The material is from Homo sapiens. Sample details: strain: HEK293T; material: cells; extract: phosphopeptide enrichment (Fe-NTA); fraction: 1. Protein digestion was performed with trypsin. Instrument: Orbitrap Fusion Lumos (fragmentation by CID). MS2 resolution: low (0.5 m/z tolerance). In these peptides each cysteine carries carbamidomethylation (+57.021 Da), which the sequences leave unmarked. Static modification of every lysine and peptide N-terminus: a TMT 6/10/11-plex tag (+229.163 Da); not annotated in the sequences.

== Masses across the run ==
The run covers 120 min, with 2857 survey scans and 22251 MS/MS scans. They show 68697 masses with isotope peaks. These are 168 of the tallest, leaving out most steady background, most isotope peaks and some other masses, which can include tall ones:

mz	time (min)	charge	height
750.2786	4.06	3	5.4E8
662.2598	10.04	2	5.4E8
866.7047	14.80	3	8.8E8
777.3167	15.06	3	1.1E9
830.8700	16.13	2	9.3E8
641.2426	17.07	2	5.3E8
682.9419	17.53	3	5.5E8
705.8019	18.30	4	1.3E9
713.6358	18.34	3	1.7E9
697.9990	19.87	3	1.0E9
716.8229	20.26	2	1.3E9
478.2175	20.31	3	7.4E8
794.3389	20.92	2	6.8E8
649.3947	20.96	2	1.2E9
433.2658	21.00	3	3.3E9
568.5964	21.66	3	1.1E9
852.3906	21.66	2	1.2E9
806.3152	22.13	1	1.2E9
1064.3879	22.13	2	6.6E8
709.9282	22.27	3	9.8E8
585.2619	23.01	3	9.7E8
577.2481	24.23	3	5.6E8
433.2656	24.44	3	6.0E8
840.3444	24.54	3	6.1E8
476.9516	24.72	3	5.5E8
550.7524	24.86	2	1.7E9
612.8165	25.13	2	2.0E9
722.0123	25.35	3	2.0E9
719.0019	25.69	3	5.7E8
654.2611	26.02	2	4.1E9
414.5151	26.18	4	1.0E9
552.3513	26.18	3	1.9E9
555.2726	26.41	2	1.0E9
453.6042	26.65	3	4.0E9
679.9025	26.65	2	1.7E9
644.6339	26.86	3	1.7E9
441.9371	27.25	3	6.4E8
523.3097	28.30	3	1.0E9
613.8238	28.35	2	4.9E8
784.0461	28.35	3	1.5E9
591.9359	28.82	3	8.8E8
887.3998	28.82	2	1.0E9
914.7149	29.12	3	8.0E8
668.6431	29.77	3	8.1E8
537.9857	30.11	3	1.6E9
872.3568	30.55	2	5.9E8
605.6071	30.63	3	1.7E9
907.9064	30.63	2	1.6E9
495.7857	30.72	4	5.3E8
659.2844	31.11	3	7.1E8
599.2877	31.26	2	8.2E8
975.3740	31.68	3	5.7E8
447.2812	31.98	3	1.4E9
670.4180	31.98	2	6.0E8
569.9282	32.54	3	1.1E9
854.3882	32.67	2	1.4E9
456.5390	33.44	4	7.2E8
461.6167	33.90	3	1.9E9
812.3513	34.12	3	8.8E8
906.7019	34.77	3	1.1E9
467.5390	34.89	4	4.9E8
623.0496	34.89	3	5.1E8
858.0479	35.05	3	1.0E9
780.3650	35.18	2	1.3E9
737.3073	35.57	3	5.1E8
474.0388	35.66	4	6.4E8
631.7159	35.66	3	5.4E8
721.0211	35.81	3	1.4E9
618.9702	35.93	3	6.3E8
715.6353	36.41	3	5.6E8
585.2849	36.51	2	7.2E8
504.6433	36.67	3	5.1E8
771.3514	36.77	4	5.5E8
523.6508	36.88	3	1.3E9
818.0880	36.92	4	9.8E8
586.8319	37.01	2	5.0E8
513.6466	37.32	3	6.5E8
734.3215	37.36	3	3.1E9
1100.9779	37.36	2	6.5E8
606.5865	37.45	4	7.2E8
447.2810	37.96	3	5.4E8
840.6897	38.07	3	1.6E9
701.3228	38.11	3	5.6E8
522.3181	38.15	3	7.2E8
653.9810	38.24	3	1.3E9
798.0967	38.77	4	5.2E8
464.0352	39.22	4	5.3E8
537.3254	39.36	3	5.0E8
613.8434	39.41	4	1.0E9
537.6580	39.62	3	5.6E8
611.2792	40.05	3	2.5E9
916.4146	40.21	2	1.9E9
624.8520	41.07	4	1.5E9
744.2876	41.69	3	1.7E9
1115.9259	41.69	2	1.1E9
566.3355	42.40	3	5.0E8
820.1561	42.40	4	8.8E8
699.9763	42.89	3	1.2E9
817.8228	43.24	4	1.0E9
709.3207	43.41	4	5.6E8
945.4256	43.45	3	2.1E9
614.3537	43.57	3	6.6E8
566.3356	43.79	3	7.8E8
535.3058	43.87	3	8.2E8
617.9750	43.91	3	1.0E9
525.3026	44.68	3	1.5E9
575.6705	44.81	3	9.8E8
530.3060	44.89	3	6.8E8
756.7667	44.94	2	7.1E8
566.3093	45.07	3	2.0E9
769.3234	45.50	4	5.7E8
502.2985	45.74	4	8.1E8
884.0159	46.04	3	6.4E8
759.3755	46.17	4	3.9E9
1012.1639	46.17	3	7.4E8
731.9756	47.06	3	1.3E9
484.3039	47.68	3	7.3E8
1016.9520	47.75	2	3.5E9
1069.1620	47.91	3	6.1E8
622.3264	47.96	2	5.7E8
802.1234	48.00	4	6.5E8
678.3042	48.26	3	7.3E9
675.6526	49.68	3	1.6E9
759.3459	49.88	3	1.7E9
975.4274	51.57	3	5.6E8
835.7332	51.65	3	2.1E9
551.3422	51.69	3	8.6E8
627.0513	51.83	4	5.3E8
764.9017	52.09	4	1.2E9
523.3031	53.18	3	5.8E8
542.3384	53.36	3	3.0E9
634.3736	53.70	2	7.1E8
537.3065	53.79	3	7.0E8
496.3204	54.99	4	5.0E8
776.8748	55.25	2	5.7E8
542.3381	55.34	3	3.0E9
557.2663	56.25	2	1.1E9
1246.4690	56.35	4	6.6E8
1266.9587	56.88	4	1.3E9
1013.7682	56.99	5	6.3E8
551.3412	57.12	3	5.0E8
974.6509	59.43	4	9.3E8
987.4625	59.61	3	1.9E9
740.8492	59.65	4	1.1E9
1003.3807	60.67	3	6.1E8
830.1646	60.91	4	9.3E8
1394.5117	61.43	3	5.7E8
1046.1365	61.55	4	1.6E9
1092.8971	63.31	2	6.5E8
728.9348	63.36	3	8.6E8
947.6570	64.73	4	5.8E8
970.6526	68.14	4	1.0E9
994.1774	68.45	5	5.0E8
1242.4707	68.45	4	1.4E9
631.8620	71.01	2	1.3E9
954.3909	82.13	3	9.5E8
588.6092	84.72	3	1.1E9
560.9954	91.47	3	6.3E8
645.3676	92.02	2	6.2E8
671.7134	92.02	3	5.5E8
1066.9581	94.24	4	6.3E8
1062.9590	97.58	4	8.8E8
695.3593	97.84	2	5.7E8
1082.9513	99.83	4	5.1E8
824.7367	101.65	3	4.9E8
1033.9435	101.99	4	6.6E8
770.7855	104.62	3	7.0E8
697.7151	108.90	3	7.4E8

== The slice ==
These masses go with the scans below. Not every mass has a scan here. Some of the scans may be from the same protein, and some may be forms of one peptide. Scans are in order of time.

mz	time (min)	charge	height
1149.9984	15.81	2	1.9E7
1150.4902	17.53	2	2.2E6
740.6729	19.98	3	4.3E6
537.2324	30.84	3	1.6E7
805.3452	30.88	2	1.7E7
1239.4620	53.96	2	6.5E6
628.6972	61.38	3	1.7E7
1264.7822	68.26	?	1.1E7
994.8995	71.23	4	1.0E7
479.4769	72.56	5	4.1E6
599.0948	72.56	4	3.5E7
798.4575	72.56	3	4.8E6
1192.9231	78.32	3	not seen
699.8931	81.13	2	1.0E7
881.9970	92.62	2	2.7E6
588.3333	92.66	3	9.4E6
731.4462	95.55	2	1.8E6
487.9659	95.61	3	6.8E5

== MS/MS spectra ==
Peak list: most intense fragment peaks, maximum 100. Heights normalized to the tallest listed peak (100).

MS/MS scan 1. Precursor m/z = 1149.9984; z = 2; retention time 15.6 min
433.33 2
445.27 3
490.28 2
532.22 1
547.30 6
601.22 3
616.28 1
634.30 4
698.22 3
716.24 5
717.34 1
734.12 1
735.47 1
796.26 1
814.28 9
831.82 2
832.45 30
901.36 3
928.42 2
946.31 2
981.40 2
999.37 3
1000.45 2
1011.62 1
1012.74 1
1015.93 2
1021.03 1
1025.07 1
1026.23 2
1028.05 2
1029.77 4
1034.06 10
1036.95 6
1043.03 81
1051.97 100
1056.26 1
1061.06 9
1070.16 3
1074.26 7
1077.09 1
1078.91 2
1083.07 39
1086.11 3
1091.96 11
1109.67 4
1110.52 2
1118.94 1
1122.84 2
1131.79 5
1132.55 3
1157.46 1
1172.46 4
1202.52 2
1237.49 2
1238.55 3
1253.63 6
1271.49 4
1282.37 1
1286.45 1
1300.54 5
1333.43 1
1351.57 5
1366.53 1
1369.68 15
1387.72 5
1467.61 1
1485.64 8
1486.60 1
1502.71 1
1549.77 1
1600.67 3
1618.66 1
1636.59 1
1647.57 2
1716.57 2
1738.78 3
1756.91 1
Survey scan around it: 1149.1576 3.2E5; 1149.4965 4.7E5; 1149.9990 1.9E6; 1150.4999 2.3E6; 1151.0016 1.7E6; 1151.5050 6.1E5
Call: SQSS[+79.9663]DTEQQS[+79.9663]PTSGGGK
Chance of being right: 60%
Alternatives: SQS[+79.9663]SDTEQQS[+79.9663]PTSGGGK, probability 35%
The site of the modification is ambiguous.
Source protein: Eukaryotic translation initiation factor 4B (EIF4B, P23588)
Peak identities (top candidate): 832.45 = y_7 | 1369.68 = b_10-H3PO4 | 814.28 = b_5 | 1485.64 = y_12 | 547.30 = y_4 | 1387.72 = y_12-H3PO4 | 716.24 = b_5-H3PO4 | 1300.54 = b_9 | 634.30 = y_5 | 1172.46 = b_8 | 1238.55 = y_10-NH3 | 901.36 = y_8-H3PO4 | 999.37 = y_8 | 601.22 = b_4-H3PO4 | 1600.67 = y_13 | 445.27 = b_2 | 1026.23 = b_7-H2O | 946.31 = b_7-H3PO4 | 490.28 = y_3 | 1202.52 = b_9-H3PO4 | 1000.45 = y_8 iso1 | 1502.71 = y_13-H3PO4 | 1486.60 = y_12 iso1

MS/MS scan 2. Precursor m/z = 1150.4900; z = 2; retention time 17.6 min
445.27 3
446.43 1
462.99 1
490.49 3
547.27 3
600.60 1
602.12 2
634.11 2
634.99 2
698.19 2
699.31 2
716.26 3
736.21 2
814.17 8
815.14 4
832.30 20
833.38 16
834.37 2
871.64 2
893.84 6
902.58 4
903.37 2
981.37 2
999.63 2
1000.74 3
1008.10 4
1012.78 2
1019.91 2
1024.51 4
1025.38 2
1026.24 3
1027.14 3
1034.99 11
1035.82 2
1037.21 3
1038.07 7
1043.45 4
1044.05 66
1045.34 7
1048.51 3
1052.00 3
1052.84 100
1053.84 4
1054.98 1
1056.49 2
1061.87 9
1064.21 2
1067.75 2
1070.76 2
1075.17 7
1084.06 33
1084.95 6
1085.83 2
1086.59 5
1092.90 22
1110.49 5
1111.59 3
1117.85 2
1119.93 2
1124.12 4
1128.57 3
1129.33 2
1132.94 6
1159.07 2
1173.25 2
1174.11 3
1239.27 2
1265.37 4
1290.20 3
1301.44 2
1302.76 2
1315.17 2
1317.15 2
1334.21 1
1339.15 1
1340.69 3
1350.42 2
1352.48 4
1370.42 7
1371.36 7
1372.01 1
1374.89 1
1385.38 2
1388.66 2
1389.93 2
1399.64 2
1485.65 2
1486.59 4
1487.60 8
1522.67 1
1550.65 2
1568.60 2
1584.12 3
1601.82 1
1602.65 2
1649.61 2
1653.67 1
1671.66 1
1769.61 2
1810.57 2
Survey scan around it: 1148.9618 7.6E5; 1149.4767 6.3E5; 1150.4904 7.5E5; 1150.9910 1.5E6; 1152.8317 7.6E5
Call: S[+79.9663]QSSDTEQ[+0.9840]QS[+79.9663]PTSGGGK
Chance of being right: 25%
Alternatives: S[+79.9663]QSSDTEQQ[+0.9840]S[+79.9663]PTSGGGK, probability 15%
Source protein: Eukaryotic translation initiation factor 4B (EIF4B, P23588), if the peptide is right
Peak identities (top candidate): 1044.05 = b_7 | 832.30 = y_7 | 814.17 = b_5 | 1370.42 = b_10-H3PO4 | 1075.17 = b_8-H3PO4 | 1371.36 = b_10-H3PO4 iso1 | 1486.59 = y_12 | 815.14 = b_5 iso1 | 547.27 = y_4 | 716.26 = b_5-H3PO4 | 1026.24 = b_7-H2O | 699.31 = b_4 | 1301.44 = b_9 | 1173.25 = b_8 | 1568.60 = b_12-H3PO4 | 1769.61 = b_15-H3PO4 | 1388.66 = y_12-H3PO4 | 1810.57 = b_14

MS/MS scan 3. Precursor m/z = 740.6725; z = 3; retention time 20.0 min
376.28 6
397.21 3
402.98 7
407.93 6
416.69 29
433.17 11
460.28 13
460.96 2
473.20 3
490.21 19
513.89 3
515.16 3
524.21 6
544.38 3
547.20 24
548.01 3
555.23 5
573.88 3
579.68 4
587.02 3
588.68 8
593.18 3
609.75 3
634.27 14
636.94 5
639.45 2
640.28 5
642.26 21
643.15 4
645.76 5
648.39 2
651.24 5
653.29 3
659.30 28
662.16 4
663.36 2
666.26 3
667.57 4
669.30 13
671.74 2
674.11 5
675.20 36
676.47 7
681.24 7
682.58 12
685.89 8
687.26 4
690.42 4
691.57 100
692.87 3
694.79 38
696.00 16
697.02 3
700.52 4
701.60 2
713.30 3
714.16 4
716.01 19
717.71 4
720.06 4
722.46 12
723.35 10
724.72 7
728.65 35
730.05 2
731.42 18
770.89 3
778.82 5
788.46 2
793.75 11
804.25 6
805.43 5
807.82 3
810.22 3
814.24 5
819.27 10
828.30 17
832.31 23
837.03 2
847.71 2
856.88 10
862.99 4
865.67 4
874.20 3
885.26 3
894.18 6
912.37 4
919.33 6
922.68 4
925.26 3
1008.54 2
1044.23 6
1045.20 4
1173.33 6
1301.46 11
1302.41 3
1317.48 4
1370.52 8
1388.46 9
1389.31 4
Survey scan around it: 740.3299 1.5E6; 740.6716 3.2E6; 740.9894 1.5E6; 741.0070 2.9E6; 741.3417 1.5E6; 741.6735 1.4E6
Call: S[+79.9663]QSSDTEQ[+0.9840]QSPTSGGGK
Chance of being right: 80%
Alternatives: S[+79.9663]QSSDTEQQ[+0.9840]SPTSGGGK, probability 10%
Source protein: Eukaryotic translation initiation factor 4B (EIF4B, P23588)
Peak identities (top candidate): 694.79 = b_10++ | 416.69 = y_7++ | 547.20 = y_4 | 832.31 = y_7 | 642.26 = b_9-H2O++ | 490.21 = y_3 | 828.30 = b_13-H2O++ | 634.27 = y_5 | 460.28 = y_8++ | 793.75 = b_12++ | 433.17 = y_2 | 1301.46 = b_9 | 856.88 = b_14-H2O++ | 1388.46 = b_10 | 1370.52 = b_10-H2O | 588.68 = y_10++ | 685.89 = b_10-H2O++ | 1173.33 = b_8 | 1044.23 = b_7 | 524.21 = y_9++ | 919.33 = y_8 | 645.76 = b_10-H3PO4++ | 814.24 = b_5 | 1389.31 = b_10 iso1 | 1045.20 = b_7 iso1 | 912.37 = y_16++ | 473.20 = y_3-NH3 | 548.01 = y_4 iso1 | 1302.41 = b_9 iso1 | 397.21 = b_1 | 653.29 = y_11++

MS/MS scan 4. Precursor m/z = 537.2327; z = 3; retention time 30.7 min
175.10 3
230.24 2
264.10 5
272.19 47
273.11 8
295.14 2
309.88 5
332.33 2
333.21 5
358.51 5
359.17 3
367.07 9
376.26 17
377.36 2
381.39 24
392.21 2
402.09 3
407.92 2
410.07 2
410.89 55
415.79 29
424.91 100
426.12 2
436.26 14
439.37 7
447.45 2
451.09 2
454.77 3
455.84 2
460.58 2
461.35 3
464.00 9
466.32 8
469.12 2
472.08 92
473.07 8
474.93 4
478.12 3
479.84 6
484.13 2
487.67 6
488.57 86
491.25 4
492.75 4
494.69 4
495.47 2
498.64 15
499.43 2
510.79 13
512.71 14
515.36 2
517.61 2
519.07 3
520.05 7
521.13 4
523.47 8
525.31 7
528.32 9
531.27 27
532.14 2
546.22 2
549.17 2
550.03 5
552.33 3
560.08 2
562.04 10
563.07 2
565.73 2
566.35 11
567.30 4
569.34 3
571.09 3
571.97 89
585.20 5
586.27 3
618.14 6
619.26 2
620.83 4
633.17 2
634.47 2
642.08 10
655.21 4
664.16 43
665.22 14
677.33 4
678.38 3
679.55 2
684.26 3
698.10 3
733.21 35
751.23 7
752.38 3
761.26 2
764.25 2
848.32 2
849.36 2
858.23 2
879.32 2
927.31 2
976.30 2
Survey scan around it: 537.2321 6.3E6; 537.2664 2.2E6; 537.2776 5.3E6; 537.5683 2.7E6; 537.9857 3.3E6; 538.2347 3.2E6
Call: EEPPS[+79.9663]PPQS[+79.9663]PR
Chance of being right: 99%
Source protein: Heat shock factor protein 1 (HSF1, Q00613)
Peak identities: 424.91 = b_6-H3PO4++ or b_5++ | 272.19 = y_2 | 664.16 = y_5 | 415.79 = y_7-H3PO4++ | 531.27 = precursor-H2O+++ | 381.39 = y_6++ | 376.26 = b_5-H3PO4++ | 512.71 = y_9-H3PO4++ | 665.22 = y_5 iso1 | 566.35 = y_5-H3PO4 | 562.04 = y_9++ | 585.20 = b_3 | 620.83 = b_9-H3PO4++ | 175.10 = y_1 | 359.17 = b_1

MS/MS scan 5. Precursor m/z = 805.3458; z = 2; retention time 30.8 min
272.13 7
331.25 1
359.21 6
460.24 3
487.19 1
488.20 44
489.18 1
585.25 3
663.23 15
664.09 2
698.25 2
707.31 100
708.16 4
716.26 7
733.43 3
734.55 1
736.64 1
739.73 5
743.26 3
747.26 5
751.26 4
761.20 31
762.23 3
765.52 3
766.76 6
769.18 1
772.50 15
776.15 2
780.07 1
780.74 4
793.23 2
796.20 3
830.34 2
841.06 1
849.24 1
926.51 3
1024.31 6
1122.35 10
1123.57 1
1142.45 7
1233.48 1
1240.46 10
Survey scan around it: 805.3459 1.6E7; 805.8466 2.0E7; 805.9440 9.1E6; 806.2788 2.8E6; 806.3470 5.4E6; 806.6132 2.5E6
Same neutral mass as scan 4, at another charge and at about the same time. Shared peaks include scan 4's b_1, b_3 and y_2.
Call: EEPPS[+79.9663]PPQS[+79.9663]PR
Chance of being right: 99%
Source protein: Heat shock factor protein 1 (HSF1, Q00613)
Peak identities: 488.20 = b_2 | 761.20 = y_6 | 663.23 = y_6-H3PO4 | 1122.35 = y_9 | 1240.46 = b_9-H3PO4 | 272.13 = y_2 | 1024.31 = y_9-H3PO4 | 359.21 = b_1 | 751.26 = b_5-H3PO4 | 585.25 = b_3 | 460.24 = a_2 | 762.23 = y_6 iso1 | 796.20 = precursor-H2O++ | 743.26 = y_6-H2O | 830.34 = y_7-H3PO4 | 664.09 = y_6-H3PO4 iso1 | 489.18 = b_2 iso1

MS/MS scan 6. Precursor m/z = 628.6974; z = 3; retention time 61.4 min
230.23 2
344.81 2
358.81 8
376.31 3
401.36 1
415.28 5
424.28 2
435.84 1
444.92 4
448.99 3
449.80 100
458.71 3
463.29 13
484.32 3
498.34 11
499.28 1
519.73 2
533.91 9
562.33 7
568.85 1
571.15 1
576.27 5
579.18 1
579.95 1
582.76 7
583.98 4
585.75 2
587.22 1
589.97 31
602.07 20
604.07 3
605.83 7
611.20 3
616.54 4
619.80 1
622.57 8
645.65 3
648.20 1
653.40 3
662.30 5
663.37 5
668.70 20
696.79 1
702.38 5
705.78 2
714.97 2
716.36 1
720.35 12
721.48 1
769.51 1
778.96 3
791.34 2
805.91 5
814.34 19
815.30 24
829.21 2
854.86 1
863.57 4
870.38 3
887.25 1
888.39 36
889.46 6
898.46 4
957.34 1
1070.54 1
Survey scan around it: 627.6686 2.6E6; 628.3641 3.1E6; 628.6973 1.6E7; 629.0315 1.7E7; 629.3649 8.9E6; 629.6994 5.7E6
Call: KELS[+79.9663]PAGSISK
Chance of being right: 99%
Source protein: Poly(A)-specific ribonuclease PARN (PARN, O95453)
Peak identities: 449.80 = b_4-H3PO4++ | 888.39 = y_7 | 463.29 = y_2 | 720.35 = y_5 | 498.34 = b_5-H3PO4++ | 533.91 = b_6-H3PO4++ | 358.81 = b_2++ | 582.76 = b_6++ | 562.33 = b_7-H3PO4++ | 605.83 = b_8-H3PO4++ | 889.46 = y_7 iso1 | 576.27 = y_3 | 663.37 = y_4 | 662.30 = b_9-H3PO4++ | 415.28 = b_3++ | 444.92 = y_7++ | 898.46 = b_4-H3PO4 | 376.31 = y_1 | 611.20 = b_7++ | 705.78 = b_10-H3PO4++ | 791.34 = y_6 | 1070.54 = y_9-H3PO4 | 721.48 = y_5 iso1

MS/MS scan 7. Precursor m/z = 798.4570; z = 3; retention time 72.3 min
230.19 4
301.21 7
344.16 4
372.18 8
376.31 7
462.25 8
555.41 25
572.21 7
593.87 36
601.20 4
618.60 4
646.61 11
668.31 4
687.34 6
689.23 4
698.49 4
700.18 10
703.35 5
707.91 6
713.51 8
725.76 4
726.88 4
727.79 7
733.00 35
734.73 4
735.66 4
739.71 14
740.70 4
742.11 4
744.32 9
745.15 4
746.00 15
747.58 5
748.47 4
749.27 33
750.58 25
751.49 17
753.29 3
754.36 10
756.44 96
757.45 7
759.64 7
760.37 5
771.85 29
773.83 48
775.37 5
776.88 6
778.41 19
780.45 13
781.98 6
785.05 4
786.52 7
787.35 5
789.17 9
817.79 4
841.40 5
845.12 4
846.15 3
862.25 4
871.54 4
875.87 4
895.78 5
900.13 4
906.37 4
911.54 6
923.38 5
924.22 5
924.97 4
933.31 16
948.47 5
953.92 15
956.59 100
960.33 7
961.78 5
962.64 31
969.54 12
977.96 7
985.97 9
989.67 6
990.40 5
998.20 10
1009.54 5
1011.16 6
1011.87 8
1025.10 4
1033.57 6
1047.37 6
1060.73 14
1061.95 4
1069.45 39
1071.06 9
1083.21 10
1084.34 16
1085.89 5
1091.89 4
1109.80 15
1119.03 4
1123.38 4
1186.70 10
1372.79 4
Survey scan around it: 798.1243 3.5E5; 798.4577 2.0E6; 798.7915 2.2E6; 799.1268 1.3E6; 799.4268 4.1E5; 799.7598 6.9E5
Call: AAPAQVRPPS[+79.9663]PGNIRPVK
Chance of being right: 99%
Source protein: Ensconsin (MAP7, Q14244)
Peak identities: 593.87 = b_10-H3PO4++ | 962.64 = y_16-H3PO4++ or y_15++ | 555.41 = y_3-NH3 or y_8++ | 750.58 = b_6-NH3 | 1109.80 = y_8 | 998.20 = y_17-H3PO4++ | 1186.70 = b_10-H3PO4 | 462.25 = b_7++ | 372.18 = b_2 | 1011.87 = y_16++ | 376.31 = y_1 | 301.21 = b_1 | 776.88 = b_13++ | 1009.54 = b_17++ | 668.31 = b_5 | 344.16 = a_2 | 1372.79 = y_11-H3PO4

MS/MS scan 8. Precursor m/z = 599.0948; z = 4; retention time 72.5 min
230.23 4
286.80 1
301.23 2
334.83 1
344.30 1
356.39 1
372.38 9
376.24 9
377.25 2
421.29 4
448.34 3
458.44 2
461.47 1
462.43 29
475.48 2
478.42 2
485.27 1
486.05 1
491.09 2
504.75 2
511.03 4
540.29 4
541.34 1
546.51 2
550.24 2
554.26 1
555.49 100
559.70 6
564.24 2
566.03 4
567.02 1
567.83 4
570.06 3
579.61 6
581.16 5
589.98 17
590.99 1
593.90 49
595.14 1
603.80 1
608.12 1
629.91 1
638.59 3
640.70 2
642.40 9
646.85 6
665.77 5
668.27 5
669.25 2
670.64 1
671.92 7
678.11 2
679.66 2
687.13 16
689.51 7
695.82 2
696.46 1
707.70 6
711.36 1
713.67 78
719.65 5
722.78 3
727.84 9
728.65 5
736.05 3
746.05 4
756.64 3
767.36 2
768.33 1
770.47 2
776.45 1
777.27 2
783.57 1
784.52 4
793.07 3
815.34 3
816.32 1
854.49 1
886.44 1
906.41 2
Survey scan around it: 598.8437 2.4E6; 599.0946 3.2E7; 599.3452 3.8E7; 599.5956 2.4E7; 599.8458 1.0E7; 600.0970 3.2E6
Same neutral mass as scan 7, in a different charge state and at about the same time. Recurring here: scan 7's b_1, b_2, b_5, b_7++ and y_1.
Call: AAPAQVRPPS[+79.9663]PGNIRPVK
Chance of being right: 99%
Source protein: Ensconsin (MAP7, Q14244)
Peak identities: 555.49 = y_8++ | 593.90 = b_10-H3PO4++ | 462.43 = b_7++ | 589.98 = y_9-H3PO4++ | 687.13 = y_11-H3PO4++ or y_10++ | 376.24 = y_1 | 727.84 = b_13-H3PO4++ | 642.40 = b_11-H3PO4++ or y_15+++ | 372.38 = b_2 | 668.27 = b_5 | 540.29 = b_4 | 784.52 = b_14-H3PO4++ | 736.05 = y_11++ | 301.23 = b_1 | 669.25 = b_5 iso1 | 377.25 = y_1 iso1 | 541.34 = b_4 iso1

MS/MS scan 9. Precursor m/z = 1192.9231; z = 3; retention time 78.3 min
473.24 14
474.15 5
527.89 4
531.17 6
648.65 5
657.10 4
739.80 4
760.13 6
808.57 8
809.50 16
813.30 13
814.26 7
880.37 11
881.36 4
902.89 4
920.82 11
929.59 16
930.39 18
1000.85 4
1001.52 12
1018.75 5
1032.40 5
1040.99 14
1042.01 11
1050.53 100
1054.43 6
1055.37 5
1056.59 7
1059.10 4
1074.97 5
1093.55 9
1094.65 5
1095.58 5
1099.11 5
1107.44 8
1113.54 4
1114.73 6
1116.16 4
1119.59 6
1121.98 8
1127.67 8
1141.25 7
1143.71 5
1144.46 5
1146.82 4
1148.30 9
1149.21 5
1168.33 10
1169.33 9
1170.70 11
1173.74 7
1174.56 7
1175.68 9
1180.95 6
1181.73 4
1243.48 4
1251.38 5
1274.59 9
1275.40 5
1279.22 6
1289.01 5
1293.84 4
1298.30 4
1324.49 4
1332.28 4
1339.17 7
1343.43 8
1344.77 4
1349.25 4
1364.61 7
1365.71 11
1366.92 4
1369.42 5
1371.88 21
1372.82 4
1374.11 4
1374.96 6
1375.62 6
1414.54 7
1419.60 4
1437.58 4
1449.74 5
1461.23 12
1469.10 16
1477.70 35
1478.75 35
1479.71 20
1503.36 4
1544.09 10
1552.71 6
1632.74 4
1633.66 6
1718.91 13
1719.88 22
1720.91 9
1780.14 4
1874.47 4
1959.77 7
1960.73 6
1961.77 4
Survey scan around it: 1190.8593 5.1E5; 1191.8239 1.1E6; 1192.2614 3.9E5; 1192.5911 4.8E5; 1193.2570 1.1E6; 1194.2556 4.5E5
Call: TNLTSQSSTTN[+0.9840]LPGSPGSPGS[+79.9663]PGSPGSPGSVPK
Chance of being right: 30%
Alternatives: TN[+0.9840]LTSQSSTTNLPGSPGSPGS[+79.9663]PGSPGSPGSVPK, probability 30%; TNLTSQSSTTNLPGSPGSPGS[+79.9663]PGSPGSPGSVPK as its M+1 isotope, probability 10%; TNLTSQ[+0.9840]SSTTNLPGSPGSPGS[+79.9663]PGSPGSPGSVPK, probability 10%
Deamidation and a 13C precursor both add about 1 Da.
Source protein: Serine/threonine-protein phosphatase 4 regulatory subunit 3A (PPP4R3A, Q6IN85), if the peptide is right
Peak identities (top candidate): 1478.75 = b_12 | 1719.88 = b_15 | 1479.71 = b_12 iso1 | 929.59 = y_18++ | 473.24 = y_2 | 1040.99 = y_21-H2O++ | 1001.52 = y_20++ | 1461.23 = y_30-H3PO4++ | 1365.71 = b_11 | 1720.91 = b_15 iso1 | 1141.25 = b_22-H3PO4++ | 1339.17 = b_26++ | 474.15 = y_2 iso1 | 1632.74 = b_14 | 1503.36 = b_30++ | 527.89 = y_9++

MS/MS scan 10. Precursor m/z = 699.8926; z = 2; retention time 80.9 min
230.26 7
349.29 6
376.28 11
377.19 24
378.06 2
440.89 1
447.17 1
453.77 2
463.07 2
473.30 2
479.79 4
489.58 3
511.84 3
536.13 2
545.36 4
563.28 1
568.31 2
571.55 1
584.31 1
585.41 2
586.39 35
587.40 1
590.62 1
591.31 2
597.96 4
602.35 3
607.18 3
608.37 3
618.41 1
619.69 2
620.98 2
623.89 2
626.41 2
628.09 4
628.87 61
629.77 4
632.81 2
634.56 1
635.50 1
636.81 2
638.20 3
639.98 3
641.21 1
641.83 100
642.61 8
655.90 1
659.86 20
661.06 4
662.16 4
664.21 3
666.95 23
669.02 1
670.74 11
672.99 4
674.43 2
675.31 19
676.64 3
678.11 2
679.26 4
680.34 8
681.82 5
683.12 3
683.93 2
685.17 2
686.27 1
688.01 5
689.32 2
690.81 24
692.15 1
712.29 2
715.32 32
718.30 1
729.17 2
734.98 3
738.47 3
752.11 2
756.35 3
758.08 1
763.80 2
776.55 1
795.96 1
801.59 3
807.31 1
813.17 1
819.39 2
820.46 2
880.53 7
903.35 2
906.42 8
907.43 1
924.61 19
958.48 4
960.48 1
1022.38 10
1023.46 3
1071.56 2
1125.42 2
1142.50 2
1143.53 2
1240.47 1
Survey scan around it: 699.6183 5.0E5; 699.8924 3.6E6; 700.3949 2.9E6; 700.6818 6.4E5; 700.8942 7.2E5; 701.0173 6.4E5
Call: FPATS[+79.9663]PLK
Chance of being right: 75%
Alternatives: FPAT[+79.9663]SPLK, probability 25%
The site of the modification is ambiguous.
Source protein: DEP domain-containing protein 1A (DEPDC1, Q5TB30)
Peak identities (top candidate): 586.39 = y_3 | 715.32 = b_5-H3PO4 | 377.19 = b_1 | 690.81 = precursor-H2O++ | 924.61 = y_7-H3PO4 | 376.28 = y_1 | 1022.38 = y_7 | 349.29 = a_1 | 545.36 = b_3 | 1023.46 = b_7 | 511.84 = y_7++ | 378.06 = b_1 iso1 | 568.31 = y_3-H2O | 587.40 = y_3 iso1

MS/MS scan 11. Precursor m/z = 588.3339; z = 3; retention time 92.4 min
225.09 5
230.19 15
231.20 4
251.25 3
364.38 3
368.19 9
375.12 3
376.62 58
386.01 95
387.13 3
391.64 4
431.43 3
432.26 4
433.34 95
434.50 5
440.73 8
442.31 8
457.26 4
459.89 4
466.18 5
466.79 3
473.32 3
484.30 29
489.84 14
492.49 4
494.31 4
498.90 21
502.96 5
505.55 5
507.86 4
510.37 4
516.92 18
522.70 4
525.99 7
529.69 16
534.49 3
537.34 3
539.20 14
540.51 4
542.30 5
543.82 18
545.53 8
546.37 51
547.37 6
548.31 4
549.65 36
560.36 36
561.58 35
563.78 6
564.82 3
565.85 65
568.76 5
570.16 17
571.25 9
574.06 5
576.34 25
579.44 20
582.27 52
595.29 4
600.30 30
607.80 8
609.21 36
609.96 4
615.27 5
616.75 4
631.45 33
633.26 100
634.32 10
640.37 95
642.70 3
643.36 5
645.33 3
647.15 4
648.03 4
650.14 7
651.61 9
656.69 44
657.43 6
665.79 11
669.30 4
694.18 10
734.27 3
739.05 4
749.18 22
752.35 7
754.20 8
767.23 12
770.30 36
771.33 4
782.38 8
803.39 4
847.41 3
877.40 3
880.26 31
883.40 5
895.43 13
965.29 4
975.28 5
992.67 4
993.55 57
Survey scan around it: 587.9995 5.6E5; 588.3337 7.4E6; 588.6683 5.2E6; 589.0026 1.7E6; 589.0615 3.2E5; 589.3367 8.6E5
Call: SS[+79.9663]PSVLIHSLGK
Chance of being right: 75%
Alternatives: S[+79.9663]SPSVLIHSLGK, probability 20%
The site of the modification is ambiguous.
Source protein: Ankycorbin (RAI14, Q9P0K7)
Peak identities (top candidate): 633.26 = y_4 | 433.34 = y_2 | 640.37 = y_10++ | 565.85 = b_8++ | 993.55 = b_7 | 582.27 = precursor-H2O+++ | 546.37 = y_3 | 770.30 = y_5 | 560.36 = b_9-H3PO4++ | 609.21 = b_9++ | 880.26 = b_6 | 484.30 = b_2 | 498.90 = y_7++ | 516.92 = b_8-H3PO4++ | 489.84 = y_7-H2O++ | 895.43 = b_7-H3PO4 | 767.23 = b_5 | 665.79 = b_10++ | 634.32 = y_4 iso1 | 694.18 = b_11++ | 782.38 = b_6-H3PO4 | 442.31 = y_6++ | 547.37 = y_3 iso1 | 434.50 = y_2 iso1 | 771.33 = y_5 iso1 | 669.30 = b_5-H3PO4

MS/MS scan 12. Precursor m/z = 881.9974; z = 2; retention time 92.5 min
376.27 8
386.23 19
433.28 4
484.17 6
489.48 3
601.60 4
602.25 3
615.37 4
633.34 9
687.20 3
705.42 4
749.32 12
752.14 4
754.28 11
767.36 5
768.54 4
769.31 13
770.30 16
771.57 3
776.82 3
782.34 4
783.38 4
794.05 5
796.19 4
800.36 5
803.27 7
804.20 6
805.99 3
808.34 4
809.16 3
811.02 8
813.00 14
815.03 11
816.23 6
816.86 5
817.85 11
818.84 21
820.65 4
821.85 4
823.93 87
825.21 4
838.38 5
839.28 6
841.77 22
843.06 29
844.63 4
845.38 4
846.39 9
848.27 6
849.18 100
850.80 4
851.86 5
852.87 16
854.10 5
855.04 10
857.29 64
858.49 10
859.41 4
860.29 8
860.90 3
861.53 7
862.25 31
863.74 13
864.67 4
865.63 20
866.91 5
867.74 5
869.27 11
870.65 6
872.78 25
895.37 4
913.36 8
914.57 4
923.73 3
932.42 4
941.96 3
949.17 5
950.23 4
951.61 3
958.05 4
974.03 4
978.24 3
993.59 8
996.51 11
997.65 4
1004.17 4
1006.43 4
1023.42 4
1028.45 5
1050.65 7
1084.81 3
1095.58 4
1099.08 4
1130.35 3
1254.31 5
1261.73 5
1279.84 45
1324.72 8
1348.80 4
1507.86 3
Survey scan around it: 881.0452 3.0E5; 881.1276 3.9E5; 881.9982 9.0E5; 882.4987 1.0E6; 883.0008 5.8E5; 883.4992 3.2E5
Call: SS[+79.9663]PSVLIHSLGK
Chance of being right: 95%
Source protein: Ankycorbin (RAI14, Q9P0K7)
Peak identities: 1279.84 = y_10 | 862.25 = b_6-H2O | 872.78 = precursor-H2O++ | 386.23 = b_2-H3PO4 | 770.30 = y_5 | 749.32 = b_5-H2O | 996.51 = y_7 | 633.34 = y_4 | 993.59 = b_7 | 376.27 = y_1 | 484.17 = b_2 | 1261.73 = y_10-H2O | 767.36 = b_5 | 782.34 = b_6-H3PO4 | 433.28 = y_2 | 895.37 = b_7-H3PO4 | 1348.80 = y_11-H3PO4 | 615.37 = y_4-H2O | 997.65 = y_7 iso1 | 1095.58 = y_8

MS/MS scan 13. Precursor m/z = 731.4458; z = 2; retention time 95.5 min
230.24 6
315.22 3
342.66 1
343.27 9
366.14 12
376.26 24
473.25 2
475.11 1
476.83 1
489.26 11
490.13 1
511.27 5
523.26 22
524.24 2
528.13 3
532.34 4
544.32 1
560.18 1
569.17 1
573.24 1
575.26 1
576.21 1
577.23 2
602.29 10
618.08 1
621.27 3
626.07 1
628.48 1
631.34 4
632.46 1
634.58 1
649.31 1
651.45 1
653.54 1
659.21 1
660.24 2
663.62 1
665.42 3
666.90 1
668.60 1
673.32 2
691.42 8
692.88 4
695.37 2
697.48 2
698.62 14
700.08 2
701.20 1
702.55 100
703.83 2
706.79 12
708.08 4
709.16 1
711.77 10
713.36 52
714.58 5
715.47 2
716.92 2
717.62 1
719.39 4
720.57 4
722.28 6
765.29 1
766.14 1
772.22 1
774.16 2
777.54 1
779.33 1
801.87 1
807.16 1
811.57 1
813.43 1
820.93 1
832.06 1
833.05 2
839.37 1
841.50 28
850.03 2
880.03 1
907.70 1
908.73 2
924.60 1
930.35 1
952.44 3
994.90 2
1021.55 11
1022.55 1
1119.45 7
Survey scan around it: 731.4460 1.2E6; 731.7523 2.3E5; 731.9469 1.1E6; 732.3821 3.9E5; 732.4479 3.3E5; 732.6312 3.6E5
Call: IPT[+79.9663]PIVGVK
Chance of being right: 85%
Source protein: Poly(A) polymerase alpha (PAPOLA, P51003)
Peak identities: 841.50 = y_6 | 376.26 = y_1 | 523.26 = b_3-H3PO4 | 1021.55 = y_8-H3PO4 | 343.27 = b_1 | 1119.45 = y_8 | 511.27 = y_8-H3PO4++ | 532.34 = y_3 | 631.34 = y_4 | 315.22 = a_1 | 621.27 = b_3 | 524.24 = b_3-H3PO4 iso1 | 632.46 = y_4 iso1 | 924.60 = y_7-H3PO4

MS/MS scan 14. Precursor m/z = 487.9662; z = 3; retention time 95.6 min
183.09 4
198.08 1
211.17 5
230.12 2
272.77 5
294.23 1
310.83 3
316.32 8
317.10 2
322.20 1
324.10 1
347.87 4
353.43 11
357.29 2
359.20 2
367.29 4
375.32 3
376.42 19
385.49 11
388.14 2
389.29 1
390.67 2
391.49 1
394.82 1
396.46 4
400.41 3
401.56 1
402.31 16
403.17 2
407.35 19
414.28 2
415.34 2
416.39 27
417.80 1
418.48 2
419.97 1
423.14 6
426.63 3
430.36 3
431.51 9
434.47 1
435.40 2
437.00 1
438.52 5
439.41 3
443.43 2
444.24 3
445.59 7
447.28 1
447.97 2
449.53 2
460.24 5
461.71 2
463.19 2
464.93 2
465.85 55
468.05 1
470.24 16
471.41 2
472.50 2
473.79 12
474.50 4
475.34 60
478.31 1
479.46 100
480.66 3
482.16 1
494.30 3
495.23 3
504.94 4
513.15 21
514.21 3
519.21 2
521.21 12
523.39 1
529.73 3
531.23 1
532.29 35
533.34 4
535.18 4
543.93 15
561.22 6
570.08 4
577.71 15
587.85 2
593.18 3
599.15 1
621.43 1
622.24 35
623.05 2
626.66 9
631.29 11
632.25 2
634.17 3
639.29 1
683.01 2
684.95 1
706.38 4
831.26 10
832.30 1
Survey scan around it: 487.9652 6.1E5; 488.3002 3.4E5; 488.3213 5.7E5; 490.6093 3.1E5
Same neutral mass as scan 13, at another charge and at about the same time. Shared peaks include scan 13's y_1, y_3 and y_4.
Call: IPT[+79.9663]PIVGVK
Chance of being right: 80%
Source protein: Poly(A) polymerase alpha (PAPOLA, P51003), if the peptide is right
Peak identities: 475.34 = y_2 | 465.85 = b_6++ | 532.29 = y_3 | 416.39 = b_5++ | 376.42 = y_1 | 407.35 = b_5-H2O++ | 543.93 = b_8++ | 631.29 = y_4 | 831.26 = b_5 | 316.32 = y_4++ | 533.34 = y_3 iso1 | 367.29 = b_5-H3PO4++ | 632.25 = y_4 iso1 | 832.30 = b_5 iso1

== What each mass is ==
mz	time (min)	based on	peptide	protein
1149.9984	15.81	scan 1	SQSS[+79.9663]DTEQQS[+79.9663]PTSGGGK (site uncertain)	EIF4B
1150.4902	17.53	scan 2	S[+79.9663]QSSDTEQ[+0.9840]QS[+79.9663]PTSGGGK (only a guess)	EIF4B, if the peptide is right
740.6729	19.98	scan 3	S[+79.9663]QSSDTEQ[+0.9840]QSPTSGGGK (uncertain)	EIF4B
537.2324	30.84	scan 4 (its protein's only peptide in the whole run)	EEPPS[+79.9663]PPQS[+79.9663]PR	HSF1 (rests on one peptide)
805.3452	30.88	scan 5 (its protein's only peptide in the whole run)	EEPPS[+79.9663]PPQS[+79.9663]PR	HSF1 (rests on one peptide)
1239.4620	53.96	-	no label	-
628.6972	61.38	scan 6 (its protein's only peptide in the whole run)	KELS[+79.9663]PAGSISK	PARN (rests on one peptide)
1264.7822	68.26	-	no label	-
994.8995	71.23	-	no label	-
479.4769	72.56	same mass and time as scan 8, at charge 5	AAPAQVRPPS[+79.9663]PGNIRPVK	MAP7
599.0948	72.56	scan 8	AAPAQVRPPS[+79.9663]PGNIRPVK	MAP7
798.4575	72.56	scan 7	AAPAQVRPPS[+79.9663]PGNIRPVK	MAP7
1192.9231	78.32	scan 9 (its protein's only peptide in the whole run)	TNLTSQSSTTN[+0.9840]LPGSPGSPGS[+79.9663]PGSPGSPGSVPK (only a guess)	PPP4R3A, if the peptide is right (rests on one peptide)
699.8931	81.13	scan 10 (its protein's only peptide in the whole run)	FPATS[+79.9663]PLK (site uncertain)	DEPDC1 (rests on one peptide)
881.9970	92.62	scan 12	SS[+79.9663]PSVLIHSLGK	RAI14
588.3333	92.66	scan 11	SS[+79.9663]PSVLIHSLGK (site uncertain)	RAI14
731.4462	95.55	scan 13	IPT[+79.9663]PIVGVK	PAPOLA
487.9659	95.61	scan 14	IPT[+79.9663]PIVGVK (uncertain)	PAPOLA, if the peptide is right